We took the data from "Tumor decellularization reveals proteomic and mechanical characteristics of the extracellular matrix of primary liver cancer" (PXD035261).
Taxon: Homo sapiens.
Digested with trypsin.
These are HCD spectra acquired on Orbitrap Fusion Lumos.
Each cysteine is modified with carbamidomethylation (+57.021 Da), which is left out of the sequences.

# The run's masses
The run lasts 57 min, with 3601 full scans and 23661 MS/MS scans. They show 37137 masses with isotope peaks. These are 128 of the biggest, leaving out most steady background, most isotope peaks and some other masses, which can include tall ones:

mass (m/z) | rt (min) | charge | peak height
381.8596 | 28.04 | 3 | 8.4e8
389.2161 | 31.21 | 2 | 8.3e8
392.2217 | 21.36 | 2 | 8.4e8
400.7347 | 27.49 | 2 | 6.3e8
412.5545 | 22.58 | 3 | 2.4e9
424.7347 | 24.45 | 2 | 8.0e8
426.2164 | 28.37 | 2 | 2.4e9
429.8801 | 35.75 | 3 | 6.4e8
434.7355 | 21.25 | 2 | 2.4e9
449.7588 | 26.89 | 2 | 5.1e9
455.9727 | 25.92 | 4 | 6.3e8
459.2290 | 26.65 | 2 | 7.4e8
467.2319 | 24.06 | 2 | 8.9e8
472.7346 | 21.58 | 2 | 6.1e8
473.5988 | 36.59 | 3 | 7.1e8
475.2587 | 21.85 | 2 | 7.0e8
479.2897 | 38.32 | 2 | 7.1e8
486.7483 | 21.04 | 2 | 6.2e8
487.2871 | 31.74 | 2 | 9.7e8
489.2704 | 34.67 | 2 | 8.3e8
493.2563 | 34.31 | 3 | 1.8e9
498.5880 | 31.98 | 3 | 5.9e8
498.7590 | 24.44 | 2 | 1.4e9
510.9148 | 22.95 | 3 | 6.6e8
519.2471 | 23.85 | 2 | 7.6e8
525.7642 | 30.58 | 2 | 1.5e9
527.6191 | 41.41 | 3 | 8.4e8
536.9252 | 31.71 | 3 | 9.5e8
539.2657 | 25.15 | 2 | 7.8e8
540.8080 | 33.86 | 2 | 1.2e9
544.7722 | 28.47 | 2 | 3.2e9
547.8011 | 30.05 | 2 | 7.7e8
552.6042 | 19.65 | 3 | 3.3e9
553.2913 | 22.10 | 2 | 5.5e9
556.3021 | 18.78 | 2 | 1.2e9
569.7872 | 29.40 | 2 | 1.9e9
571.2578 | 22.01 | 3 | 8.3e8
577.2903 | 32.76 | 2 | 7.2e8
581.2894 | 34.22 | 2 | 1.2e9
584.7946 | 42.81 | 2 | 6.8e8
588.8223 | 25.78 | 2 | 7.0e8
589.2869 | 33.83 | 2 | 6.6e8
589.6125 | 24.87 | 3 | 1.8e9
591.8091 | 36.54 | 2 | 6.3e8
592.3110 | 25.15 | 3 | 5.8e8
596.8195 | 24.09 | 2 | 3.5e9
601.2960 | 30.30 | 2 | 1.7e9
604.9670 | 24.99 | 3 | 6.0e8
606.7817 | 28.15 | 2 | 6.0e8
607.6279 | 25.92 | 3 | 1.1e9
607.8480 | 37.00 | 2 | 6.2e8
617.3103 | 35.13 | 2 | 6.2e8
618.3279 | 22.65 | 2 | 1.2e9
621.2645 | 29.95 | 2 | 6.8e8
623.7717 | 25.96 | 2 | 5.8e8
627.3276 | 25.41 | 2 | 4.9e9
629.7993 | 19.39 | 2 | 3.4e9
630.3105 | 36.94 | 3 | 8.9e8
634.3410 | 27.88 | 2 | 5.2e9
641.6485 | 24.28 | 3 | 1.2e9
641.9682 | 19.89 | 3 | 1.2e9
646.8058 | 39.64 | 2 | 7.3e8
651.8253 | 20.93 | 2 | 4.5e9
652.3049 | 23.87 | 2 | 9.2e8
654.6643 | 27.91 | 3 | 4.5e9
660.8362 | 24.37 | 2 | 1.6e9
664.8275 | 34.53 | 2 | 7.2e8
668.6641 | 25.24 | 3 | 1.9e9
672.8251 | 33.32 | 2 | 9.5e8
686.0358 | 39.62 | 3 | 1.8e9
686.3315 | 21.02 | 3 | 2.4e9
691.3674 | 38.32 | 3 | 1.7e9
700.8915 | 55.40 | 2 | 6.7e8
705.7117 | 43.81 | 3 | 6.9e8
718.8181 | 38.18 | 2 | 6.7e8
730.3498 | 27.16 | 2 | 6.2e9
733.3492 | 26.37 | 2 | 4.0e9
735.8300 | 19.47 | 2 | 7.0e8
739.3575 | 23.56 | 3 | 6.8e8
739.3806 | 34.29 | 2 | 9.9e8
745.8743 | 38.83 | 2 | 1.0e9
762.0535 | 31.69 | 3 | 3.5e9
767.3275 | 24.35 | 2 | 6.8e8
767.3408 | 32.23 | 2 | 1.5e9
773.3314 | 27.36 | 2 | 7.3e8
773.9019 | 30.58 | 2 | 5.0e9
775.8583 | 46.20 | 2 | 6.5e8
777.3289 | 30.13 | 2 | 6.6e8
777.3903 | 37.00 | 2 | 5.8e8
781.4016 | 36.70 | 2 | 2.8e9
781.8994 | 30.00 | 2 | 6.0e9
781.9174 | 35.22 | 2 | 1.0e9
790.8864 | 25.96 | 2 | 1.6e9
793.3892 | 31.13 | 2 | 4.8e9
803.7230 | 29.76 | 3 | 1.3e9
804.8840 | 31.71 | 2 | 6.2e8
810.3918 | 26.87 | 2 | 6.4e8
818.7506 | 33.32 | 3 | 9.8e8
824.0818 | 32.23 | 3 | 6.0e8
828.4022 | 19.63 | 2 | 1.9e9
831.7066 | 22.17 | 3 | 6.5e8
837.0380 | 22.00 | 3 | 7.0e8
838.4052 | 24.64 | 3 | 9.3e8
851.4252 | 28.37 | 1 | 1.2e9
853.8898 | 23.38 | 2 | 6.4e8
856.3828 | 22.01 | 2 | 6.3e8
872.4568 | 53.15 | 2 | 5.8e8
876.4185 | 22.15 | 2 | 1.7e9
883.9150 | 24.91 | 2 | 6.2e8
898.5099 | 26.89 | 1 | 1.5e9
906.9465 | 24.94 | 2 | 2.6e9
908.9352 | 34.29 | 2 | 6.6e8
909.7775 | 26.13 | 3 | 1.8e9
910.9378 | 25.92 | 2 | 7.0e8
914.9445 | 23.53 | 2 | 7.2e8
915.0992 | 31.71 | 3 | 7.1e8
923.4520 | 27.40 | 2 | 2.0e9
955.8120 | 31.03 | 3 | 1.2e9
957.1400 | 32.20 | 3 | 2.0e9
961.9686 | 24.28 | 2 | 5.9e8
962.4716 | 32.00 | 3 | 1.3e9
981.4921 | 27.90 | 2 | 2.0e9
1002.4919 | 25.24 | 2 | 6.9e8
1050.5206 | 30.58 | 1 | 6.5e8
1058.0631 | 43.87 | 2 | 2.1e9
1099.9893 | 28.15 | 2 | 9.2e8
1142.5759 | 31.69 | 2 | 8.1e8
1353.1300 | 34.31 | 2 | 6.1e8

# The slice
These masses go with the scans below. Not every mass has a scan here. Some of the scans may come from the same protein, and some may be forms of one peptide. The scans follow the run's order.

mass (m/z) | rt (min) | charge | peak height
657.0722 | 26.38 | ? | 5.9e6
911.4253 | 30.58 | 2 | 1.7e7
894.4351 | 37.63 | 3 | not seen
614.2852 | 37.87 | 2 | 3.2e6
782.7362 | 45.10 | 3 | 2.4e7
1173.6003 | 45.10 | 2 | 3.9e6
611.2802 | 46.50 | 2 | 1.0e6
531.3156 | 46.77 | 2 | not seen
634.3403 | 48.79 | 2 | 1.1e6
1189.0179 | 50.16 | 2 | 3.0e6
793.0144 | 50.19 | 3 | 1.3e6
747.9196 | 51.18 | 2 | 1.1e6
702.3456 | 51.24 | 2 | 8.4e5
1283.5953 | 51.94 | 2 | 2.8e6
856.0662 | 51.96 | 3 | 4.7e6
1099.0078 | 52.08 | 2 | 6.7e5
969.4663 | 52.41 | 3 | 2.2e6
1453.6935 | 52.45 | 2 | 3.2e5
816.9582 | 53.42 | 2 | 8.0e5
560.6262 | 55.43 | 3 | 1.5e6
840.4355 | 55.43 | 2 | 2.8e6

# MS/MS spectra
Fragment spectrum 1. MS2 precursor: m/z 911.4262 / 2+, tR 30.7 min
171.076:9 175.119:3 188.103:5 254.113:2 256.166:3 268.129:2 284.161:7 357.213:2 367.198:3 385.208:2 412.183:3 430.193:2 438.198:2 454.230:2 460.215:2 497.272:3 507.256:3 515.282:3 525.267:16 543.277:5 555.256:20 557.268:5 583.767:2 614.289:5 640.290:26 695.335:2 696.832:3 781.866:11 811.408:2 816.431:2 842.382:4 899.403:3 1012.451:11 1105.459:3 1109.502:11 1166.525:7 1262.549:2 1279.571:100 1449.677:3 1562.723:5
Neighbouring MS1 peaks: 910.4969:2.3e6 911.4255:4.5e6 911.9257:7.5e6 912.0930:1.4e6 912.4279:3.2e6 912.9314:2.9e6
Top candidate: TGTP[Oxidation]GLP[Oxidation]GPP[Oxidation]GPMGPP[Oxidation]GDR (0.75)
Peak assignments: [(171.076, "int P[Oxidation]G"), (175.119, "y1"), (268.129, "int P[Oxidation]GP"), (284.161, "int P[Oxidation]GL"), (385.208, "int TP[Oxidation]GL"), (412.183, "b5-H2O"), (430.193, "b5"), (438.198, "int P[Oxidation]GPP[Oxidation]G"), (454.230, "int P[Oxidation]GLP[Oxidation]G"), (460.215, "y4"), (515.282, "a6"), (525.267, "b6-H2O"), (543.277, "b6"), (555.256, "y11^2"), (557.268, "y5"), (583.767, "y12^2"), (614.289, "y6"), (640.290, "y13^2"), (695.335, "b8-H2O"), (696.832, "y14^2"), (781.866, "y16^2"), (842.382, "y8"), (899.403, "y9"), (1012.451, "y10"), (1109.502, "y11"), (1166.525, "y12"), (1262.549, "y13-NH3"), (1279.571, "y13"), (1449.677, "y15"), (1562.723, "y16")]

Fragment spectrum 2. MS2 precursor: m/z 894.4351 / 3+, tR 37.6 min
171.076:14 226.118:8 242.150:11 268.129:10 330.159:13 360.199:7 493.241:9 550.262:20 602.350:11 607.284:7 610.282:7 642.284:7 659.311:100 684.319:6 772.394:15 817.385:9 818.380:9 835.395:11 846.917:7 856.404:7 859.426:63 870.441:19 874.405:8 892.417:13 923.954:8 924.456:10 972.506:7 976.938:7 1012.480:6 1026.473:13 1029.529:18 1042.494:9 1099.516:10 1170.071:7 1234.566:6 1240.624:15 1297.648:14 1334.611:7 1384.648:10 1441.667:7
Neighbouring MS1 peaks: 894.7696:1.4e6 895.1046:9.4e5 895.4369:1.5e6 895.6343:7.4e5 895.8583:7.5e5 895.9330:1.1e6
Top candidate: GDIGPP[Oxidation]GPQGPP[Oxidation]GPQGPNGLSIP[Oxidation]GEQGR (0.35)
Peak assignments: [(171.076, "int P[Oxidation]G"), (226.118, "int PQ"), (268.129, "b3-H2O"), (330.159, "y6^2"), (360.199, "y3"), (493.241, "int PP[Oxidation]GPQ"), (550.262, "int PP[Oxidation]GPQG"), (610.282, "b7"), (642.284, "y6-NH3"), (659.311, "y6"), (772.394, "y7"), (817.385, "b9-H2O"), (835.395, "b9"), (846.917, "y17^2"), (859.426, "y8"), (874.405, "b10-H2O"), (892.417, "b10"), (923.954, "y19^2"), (924.456, "y19^2 M+1"), (972.506, "y9"), (1029.529, "y10"), (1170.071, "y24^2"), (1240.624, "y12"), (1297.648, "y13"), (1384.648, "b15"), (1441.667, "b16")]

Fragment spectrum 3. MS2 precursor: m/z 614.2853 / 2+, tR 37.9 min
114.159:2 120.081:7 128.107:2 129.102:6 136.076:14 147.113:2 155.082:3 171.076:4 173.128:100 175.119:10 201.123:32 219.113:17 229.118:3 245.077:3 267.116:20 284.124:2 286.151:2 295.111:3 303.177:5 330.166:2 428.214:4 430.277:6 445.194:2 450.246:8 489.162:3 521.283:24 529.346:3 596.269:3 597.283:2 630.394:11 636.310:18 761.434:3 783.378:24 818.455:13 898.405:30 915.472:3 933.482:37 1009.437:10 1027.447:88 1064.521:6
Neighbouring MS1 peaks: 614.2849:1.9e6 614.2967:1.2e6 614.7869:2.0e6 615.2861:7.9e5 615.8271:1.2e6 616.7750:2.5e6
Top candidate: TVEDFDAFQR (0.99)
Peak assignments: [(120.081, "imm(F)"), (173.128, "a2"), (175.119, "y1"), (201.123, "b2"), (219.113, "int AF"), (229.118, "int VE"), (245.077, "int ED"), (286.151, "y2-NH3"), (303.177, "y2"), (330.166, "b3"), (445.194, "b4"), (450.246, "y3"), (521.283, "y4"), (636.310, "y5"), (783.378, "y6"), (898.405, "y7"), (1009.437, "y8-H2O"), (1027.447, "y8")]

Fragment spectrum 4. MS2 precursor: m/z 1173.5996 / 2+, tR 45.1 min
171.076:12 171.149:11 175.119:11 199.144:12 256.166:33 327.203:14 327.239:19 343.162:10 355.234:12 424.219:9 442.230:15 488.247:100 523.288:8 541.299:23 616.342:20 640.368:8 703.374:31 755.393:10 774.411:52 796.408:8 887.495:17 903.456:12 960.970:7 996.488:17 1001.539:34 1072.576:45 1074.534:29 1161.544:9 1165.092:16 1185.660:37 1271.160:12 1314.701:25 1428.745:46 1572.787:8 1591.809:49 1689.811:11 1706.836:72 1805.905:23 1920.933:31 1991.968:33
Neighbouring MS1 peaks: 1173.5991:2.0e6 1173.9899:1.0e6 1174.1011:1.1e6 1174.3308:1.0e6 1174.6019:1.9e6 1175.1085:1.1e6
Top candidate: VVGVADVDYNELANIASKPSER (0.99)
Peak assignments: [(171.149, "a2"), (175.119, "y1"), (199.144, "b2"), (256.166, "b3"), (327.203, "int VGVA"), (327.239, "a4"), (343.162, "int GVAD"), (355.234, "b4"), (442.230, "int KPSE"), (488.247, "y4"), (523.288, "b6-H2O"), (541.299, "b6"), (616.342, "y5"), (640.368, "b7"), (703.374, "y6"), (755.393, "b8"), (774.411, "y7"), (796.408, "y14^2"), (887.495, "y8"), (903.456, "y16^2"), (960.970, "y17^2"), (996.488, "y18^2"), (1001.539, "y9"), (1072.576, "y10"), (1074.534, "y20^2"), (1161.544, "b11"), (1165.092, "precursor-NH3^2"), (1185.660, "y11"), (1314.701, "y12"), (1428.745, "y13"), (1572.787, "b15"), (1591.809, "y14"), (1689.811, "y15-NH3"), (1706.836, "y15"), (1805.905, "y16"), (1920.933, "y17"), (1991.968, "y18")]

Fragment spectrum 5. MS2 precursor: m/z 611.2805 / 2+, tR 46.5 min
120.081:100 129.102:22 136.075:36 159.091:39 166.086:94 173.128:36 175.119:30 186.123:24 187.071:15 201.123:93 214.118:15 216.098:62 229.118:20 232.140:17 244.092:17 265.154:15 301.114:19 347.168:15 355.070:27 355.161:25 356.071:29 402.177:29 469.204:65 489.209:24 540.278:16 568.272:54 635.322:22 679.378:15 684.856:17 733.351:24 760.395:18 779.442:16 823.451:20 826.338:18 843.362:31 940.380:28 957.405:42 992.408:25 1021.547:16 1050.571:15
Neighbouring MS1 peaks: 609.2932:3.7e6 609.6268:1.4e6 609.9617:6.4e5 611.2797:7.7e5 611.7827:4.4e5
Top candidate: TNWSPAGENVF (0.99)
Peak assignments: [(120.081, "imm(F)"), (159.091, "imm(W)"), (166.086, "y1"), (186.123, "int NV-CO"), (187.071, "int GE"), (214.118, "int NV"), (216.098, "b2"), (244.092, "int EN"), (265.154, "y2"), (301.114, "int GEN"), (355.161, "int PAGE"), (402.177, "b3"), (469.204, "int PAGEN"), (489.209, "b4"), (568.272, "int PAGENV"), (733.351, "y7"), (826.338, "b8-NH3"), (843.362, "b8"), (940.380, "b9-NH3"), (957.405, "b9")]

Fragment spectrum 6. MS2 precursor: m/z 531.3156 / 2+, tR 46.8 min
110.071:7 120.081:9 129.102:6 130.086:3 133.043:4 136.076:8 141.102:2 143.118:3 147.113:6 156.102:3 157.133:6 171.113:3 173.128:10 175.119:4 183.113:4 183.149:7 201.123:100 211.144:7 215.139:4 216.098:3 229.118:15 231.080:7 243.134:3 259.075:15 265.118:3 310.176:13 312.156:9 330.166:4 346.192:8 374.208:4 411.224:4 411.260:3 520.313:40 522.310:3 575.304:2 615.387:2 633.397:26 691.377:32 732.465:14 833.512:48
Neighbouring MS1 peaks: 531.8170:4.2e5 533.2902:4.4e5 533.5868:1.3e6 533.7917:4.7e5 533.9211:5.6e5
Top candidate: DITVLPIYK (0.99)
Peak assignments: [(129.102, "y1-H2O"), (130.086, "y1-NH3"), (136.076, "imm(Y)"), (147.113, "y1"), (183.149, "int LP-CO"), (201.123, "a2"), (211.144, "int LP"), (215.139, "int IT"), (229.118, "b2"), (310.176, "y2"), (312.156, "b3-H2O"), (330.166, "b3"), (374.208, "int PIY"), (411.224, "b4-H2O"), (411.260, "int TVLP"), (520.313, "y4"), (522.310, "precursor-H2O^2"), (633.397, "y5"), (732.465, "y6"), (833.512, "y7")]

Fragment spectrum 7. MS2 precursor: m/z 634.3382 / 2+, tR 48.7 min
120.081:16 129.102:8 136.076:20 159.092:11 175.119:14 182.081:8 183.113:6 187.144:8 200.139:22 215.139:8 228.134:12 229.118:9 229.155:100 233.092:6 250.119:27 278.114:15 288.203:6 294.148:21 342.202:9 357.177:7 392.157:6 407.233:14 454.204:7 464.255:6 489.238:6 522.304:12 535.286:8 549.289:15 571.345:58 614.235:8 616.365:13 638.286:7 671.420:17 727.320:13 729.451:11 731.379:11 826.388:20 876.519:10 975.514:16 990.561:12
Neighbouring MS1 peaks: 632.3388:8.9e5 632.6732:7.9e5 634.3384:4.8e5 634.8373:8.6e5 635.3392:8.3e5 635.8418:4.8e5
Top candidate: NYNFIAAVVEK (0.90)
Peak assignments: [(120.081, "imm(F)"), (129.102, "y1-H2O"), (136.076, "imm(Y)"), (250.119, "a2"), (278.114, "b2"), (392.157, "b3"), (616.365, "y6"), (729.451, "y7"), (876.519, "y8"), (990.561, "y9")]

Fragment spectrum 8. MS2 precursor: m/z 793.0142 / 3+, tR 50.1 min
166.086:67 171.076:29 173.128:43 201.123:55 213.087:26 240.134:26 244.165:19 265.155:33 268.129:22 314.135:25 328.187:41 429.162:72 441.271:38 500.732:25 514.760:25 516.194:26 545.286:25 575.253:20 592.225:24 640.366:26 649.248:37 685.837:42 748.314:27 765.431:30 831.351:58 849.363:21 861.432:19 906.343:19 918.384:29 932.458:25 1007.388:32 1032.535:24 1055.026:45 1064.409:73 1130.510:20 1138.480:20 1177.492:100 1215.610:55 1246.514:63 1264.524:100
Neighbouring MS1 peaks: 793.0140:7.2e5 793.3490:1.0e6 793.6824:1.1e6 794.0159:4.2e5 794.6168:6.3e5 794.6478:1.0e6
Top candidate: GSETSHCFTGLSPDTDYGVTVF (0.90)
Peak assignments: [(166.086, "y1"), (265.155, "y2"), (314.135, "int PDT"), (429.162, "int PDTD"), (592.225, "int PDTDY"), (649.248, "int PDTDYG"), (906.343, "b8"), (1007.388, "b9"), (1064.409, "b10"), (1177.492, "b11"), (1246.514, "b12-H2O"), (1264.524, "b12")]

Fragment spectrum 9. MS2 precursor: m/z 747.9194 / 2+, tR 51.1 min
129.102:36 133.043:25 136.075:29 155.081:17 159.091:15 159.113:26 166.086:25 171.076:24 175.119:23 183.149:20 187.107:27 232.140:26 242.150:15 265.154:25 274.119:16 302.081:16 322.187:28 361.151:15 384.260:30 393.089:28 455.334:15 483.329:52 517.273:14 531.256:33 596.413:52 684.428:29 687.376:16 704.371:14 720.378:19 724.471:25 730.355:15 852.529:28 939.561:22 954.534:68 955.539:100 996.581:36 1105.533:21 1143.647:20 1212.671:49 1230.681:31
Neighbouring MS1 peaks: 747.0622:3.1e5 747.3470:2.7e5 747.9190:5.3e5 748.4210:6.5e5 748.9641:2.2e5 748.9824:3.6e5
Top candidate: KAALVIQQSGFSVF (0.99)
Peak assignments: [(166.086, "y1"), (265.154, "y2"), (384.260, "b4"), (455.334, "a5"), (483.329, "b5"), (596.413, "b6"), (724.471, "b7"), (852.529, "b8"), (939.561, "b9"), (996.581, "b10"), (1143.647, "b11"), (1212.671, "b12-H2O"), (1230.681, "b12")]

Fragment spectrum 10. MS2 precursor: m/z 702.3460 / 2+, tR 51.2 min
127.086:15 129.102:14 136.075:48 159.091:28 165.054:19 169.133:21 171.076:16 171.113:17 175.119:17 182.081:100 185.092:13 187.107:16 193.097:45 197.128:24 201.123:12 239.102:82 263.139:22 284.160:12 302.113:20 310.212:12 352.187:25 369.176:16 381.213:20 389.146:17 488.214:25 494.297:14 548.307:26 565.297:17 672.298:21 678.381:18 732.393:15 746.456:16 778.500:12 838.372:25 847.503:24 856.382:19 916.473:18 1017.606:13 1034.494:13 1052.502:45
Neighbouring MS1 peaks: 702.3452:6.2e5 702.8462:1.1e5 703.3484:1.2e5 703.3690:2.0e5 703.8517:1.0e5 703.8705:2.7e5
Top candidate: VSWDPSPSPVLGY (0.99)
Peak assignments: [(136.075, "imm(Y)"), (159.091, "imm(W)"), (169.133, "int PV-CO"), (171.113, "int LG"), (182.081, "y1"), (185.092, "int PS"), (187.107, "b2"), (197.128, "int PV"), (239.102, "y2"), (284.160, "int SPV"), (302.113, "int WD"), (310.212, "int PVL"), (352.187, "y3"), (369.176, "int PSPS"), (381.213, "int PSPV"), (389.146, "int SWD"), (488.214, "b4"), (494.297, "int PSPVL"), (548.307, "y5"), (565.297, "int PSPSPV"), (672.298, "b6"), (732.393, "y7"), (838.372, "b8-H2O"), (856.382, "b8"), (916.473, "y9"), (1034.494, "b10-H2O"), (1052.502, "b10")]

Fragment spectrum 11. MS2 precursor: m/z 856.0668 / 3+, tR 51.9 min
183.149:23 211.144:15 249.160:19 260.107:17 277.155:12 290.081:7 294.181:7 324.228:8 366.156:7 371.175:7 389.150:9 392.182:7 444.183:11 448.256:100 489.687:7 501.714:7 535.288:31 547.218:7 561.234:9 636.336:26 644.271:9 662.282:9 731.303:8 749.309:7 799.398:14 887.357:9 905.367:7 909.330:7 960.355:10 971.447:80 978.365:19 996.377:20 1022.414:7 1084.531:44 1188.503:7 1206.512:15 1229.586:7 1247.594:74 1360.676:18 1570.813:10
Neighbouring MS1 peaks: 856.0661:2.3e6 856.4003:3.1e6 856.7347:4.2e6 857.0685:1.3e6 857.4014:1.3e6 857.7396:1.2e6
Top candidate: VCETATSSCPLIYLDGYTSPGFK (0.99)
Peak assignments: [(183.149, "int PL-CO"), (211.144, "int PL"), (260.107, "b2"), (277.155, "y2-NH3"), (290.081, "int CE"), (294.181, "y2"), (324.228, "int PLI"), (371.175, "int CPL"), (389.150, "b3"), (392.182, "int YLD"), (448.256, "y4"), (535.288, "y5"), (561.234, "b5"), (636.336, "y6"), (644.271, "b6-H2O"), (662.282, "b6"), (731.303, "b7-H2O"), (749.309, "b7"), (799.398, "y7"), (971.447, "y9"), (978.365, "b9-H2O"), (996.377, "b9"), (1084.531, "y10"), (1188.503, "b11-H2O"), (1206.512, "b11"), (1229.586, "y11-H2O"), (1247.594, "y11"), (1360.676, "y12"), (1570.813, "y14")]

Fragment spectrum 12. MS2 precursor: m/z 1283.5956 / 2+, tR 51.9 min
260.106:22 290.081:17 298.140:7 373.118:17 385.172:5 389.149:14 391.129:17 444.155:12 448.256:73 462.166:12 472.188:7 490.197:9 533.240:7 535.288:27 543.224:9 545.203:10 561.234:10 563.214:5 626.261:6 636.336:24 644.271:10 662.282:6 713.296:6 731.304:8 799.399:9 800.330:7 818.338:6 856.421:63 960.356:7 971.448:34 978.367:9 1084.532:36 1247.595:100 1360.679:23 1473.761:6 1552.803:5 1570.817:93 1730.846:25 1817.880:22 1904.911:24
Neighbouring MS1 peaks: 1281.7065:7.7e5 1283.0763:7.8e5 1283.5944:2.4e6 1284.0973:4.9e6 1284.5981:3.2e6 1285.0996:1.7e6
The same neutral mass as scan 11, at another charge and at about the same time. The peaks in common include that scan's y5, y6, y7, y9, y10, y11, y12 and y14.
Top candidate: VCETATSSCPLIYLDGYTSPGFK (0.99)
Peak assignments: [(260.106, "b2"), (290.081, "int CE"), (373.118, "int CET-H2O"), (389.149, "b3"), (391.129, "int CET"), (448.256, "y4"), (462.166, "int CETA"), (472.188, "b4-H2O"), (490.197, "b4"), (533.240, "a5"), (535.288, "y5"), (543.224, "b5-H2O"), (561.234, "b5"), (636.336, "y6"), (644.271, "b6-H2O"), (662.282, "b6"), (731.304, "b7-H2O"), (799.399, "y7"), (818.338, "b8-H2O"), (856.421, "y8"), (971.448, "y9"), (978.367, "b9-H2O"), (1084.532, "y10"), (1247.595, "y11"), (1360.679, "y12"), (1473.761, "y13"), (1552.803, "y14-H2O"), (1570.817, "y14"), (1730.846, "y15"), (1817.880, "y16"), (1904.911, "y17")]

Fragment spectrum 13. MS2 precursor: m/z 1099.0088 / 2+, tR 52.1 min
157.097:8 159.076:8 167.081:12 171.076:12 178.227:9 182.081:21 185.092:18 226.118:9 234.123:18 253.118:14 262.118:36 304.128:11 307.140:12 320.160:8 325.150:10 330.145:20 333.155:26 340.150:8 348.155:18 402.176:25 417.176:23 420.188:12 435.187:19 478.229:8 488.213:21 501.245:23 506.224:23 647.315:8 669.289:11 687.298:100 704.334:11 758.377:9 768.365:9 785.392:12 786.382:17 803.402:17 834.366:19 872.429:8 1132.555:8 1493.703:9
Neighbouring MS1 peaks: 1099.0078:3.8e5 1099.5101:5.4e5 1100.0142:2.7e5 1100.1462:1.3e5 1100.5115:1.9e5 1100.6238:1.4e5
Top candidate: NFASVQGVSLESGSFPSYSAY (0.99)
Peak assignments: [(157.097, "int GV"), (159.076, "int AS"), (167.081, "int PS-H2O"), (182.081, "y1"), (185.092, "int PS"), (234.123, "a2"), (253.118, "y2"), (262.118, "b2"), (330.145, "int PSY-H2O"), (333.155, "b3"), (340.150, "y3"), (348.155, "int PSY"), (402.176, "b4-H2O"), (420.188, "b4"), (435.187, "int PSYS"), (501.245, "b5-H2O"), (506.224, "int PSYSA"), (647.315, "b6"), (669.289, "y6-H2O"), (687.298, "y6"), (704.334, "b7"), (785.392, "b8-H2O"), (786.382, "b8-NH3"), (803.402, "b8"), (834.366, "y7"), (872.429, "b9-H2O"), (1132.555, "b11")]

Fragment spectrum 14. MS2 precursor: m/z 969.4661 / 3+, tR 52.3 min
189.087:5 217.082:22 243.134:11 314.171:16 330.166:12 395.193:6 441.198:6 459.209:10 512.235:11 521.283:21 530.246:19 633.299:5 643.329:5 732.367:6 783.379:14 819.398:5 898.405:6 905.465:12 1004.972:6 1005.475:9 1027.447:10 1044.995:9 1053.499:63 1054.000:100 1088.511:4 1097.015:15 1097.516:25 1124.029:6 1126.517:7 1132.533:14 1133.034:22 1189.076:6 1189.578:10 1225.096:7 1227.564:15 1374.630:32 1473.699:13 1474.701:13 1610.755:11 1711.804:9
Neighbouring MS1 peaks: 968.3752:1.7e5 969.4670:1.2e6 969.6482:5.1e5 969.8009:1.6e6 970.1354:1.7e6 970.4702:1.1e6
Compared with scan 3, the neutral mass is about 1678.82 Da heavier. Shared peaks include that scan's y4, y6, y7 and y8.
Top candidate: SELEAIASPPAETHVFTVEDFDAFQR (0.99)
Peak assignments: [(189.087, "a2"), (217.082, "b2"), (243.134, "int EL"), (314.171, "int LEA"), (330.166, "b3"), (395.193, "int PPAE"), (441.198, "b4-H2O"), (459.209, "b4"), (512.235, "b5-H2O"), (521.283, "y4"), (530.246, "b5"), (633.299, "int PPAETH"), (643.329, "b6"), (783.379, "y6"), (898.405, "y7"), (1004.972, "y17^2"), (1005.475, "y17^2 M+1"), (1027.447, "y8"), (1044.995, "y18-NH3^2"), (1053.499, "y18^2"), (1054.000, "y18^2 M+1"), (1088.511, "y19-NH3^2"), (1097.015, "y19^2"), (1097.516, "y19^2 M+1"), (1124.029, "y20-NH3^2"), (1126.517, "y9"), (1132.533, "y20^2"), (1133.034, "y20^2 M+1"), (1189.076, "y21^2"), (1189.578, "y21^2 M+1"), (1227.564, "y10"), (1374.630, "y11"), (1473.699, "y12"), (1474.701, "y12 M+1"), (1610.755, "y13"), (1711.804, "y14")]

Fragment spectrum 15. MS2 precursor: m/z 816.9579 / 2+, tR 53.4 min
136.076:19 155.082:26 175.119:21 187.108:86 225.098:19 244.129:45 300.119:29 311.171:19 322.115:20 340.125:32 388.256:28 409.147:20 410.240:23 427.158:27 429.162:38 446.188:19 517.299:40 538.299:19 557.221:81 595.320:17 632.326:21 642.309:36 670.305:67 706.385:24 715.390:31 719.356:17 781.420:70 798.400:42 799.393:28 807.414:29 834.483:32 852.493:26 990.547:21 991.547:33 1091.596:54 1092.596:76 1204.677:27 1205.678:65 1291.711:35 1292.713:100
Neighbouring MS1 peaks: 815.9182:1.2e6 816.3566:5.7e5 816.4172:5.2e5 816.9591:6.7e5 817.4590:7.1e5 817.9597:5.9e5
Top candidate: unknown

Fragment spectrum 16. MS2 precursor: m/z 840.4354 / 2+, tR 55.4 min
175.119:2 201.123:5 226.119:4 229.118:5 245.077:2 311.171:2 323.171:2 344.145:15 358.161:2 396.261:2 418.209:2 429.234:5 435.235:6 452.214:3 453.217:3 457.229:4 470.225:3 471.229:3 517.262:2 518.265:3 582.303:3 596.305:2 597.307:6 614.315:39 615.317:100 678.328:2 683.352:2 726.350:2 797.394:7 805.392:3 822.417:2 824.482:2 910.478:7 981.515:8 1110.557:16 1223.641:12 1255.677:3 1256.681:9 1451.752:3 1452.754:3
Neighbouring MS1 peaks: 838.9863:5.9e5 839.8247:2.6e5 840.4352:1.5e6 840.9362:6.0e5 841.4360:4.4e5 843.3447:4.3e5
Top candidate: VEDIIEAINTFPYR (0.99)
Peak assignments: [(175.119, "y1"), (201.123, "a2"), (229.118, "b2"), (344.145, "b3"), (358.161, "int EDI"), (418.209, "y3-NH3"), (429.234, "a4"), (435.235, "y3"), (457.229, "b4"), (582.303, "y4"), (683.352, "y5"), (797.394, "y6"), (910.478, "y7"), (981.515, "y8"), (1110.557, "y9"), (1223.641, "y10"), (1451.752, "y12"), (1452.754, "y12 M+1")]

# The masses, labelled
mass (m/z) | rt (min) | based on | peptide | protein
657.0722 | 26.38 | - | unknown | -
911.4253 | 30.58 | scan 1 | TGTP[Oxidation]GLP[Oxidation]GPP[Oxidation]GPMGPP[Oxidation]GDR (uncertain) | COL12A1, if the peptide is right
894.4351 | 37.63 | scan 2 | GDIGPP[Oxidation]GPQGPP[Oxidation]GPQGPNGLSIP[Oxidation]GEQGR (only a guess) | COL12A1, if the peptide is right
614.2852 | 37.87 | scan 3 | TVEDFDAFQR | COL12A1
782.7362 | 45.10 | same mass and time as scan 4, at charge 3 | VVGVADVDYNELANIASKPSER | COL12A1
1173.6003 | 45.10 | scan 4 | VVGVADVDYNELANIASKPSER | COL12A1
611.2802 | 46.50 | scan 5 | TNWSPAGENVF | COL12A1
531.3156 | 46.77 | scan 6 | DITVLPIYK | COL12A1
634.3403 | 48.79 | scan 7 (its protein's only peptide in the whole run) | NYNFIAAVVEK | HTRA4 (rests on one peptide)
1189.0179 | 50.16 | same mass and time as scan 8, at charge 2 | GSETSHCFTGLSPDTDYGVTVF | COL12A1
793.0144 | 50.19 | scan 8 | GSETSHCFTGLSPDTDYGVTVF | COL12A1
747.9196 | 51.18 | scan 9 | KAALVIQQSGFSVF | COL12A1
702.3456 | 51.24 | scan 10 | VSWDPSPSPVLGY | COL12A1
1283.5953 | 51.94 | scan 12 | VCETATSSCPLIYLDGYTSPGFK | COL12A1
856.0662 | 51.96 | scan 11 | VCETATSSCPLIYLDGYTSPGFK | COL12A1
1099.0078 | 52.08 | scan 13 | NFASVQGVSLESGSFPSYSAY | COL12A1
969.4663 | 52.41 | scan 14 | SELEAIASPPAETHVFTVEDFDAFQR | COL12A1
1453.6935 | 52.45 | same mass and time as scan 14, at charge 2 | SELEAIASPPAETHVFTVEDFDAFQR | COL12A1
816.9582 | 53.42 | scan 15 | unknown | -
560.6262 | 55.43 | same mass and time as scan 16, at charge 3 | VEDIIEAINTFPYR | COL12A1
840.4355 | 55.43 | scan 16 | VEDIIEAINTFPYR | COL12A1

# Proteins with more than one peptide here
- Scans 3, 4, 5, 6, 8, 9, 10, 11, 12, 13, 14 and 16: 11 peptides of Collagen alpha-1(XII) chain (COL12A1, Q99715). These scans cover residues 500-513, 582-607, 650-660, 1062-1070, 2134-2146, 2252-2273, 2443-2478, 2500-2522 and 2533-2553 of its 3063 residues. Scans 1 and 2 may belong here too.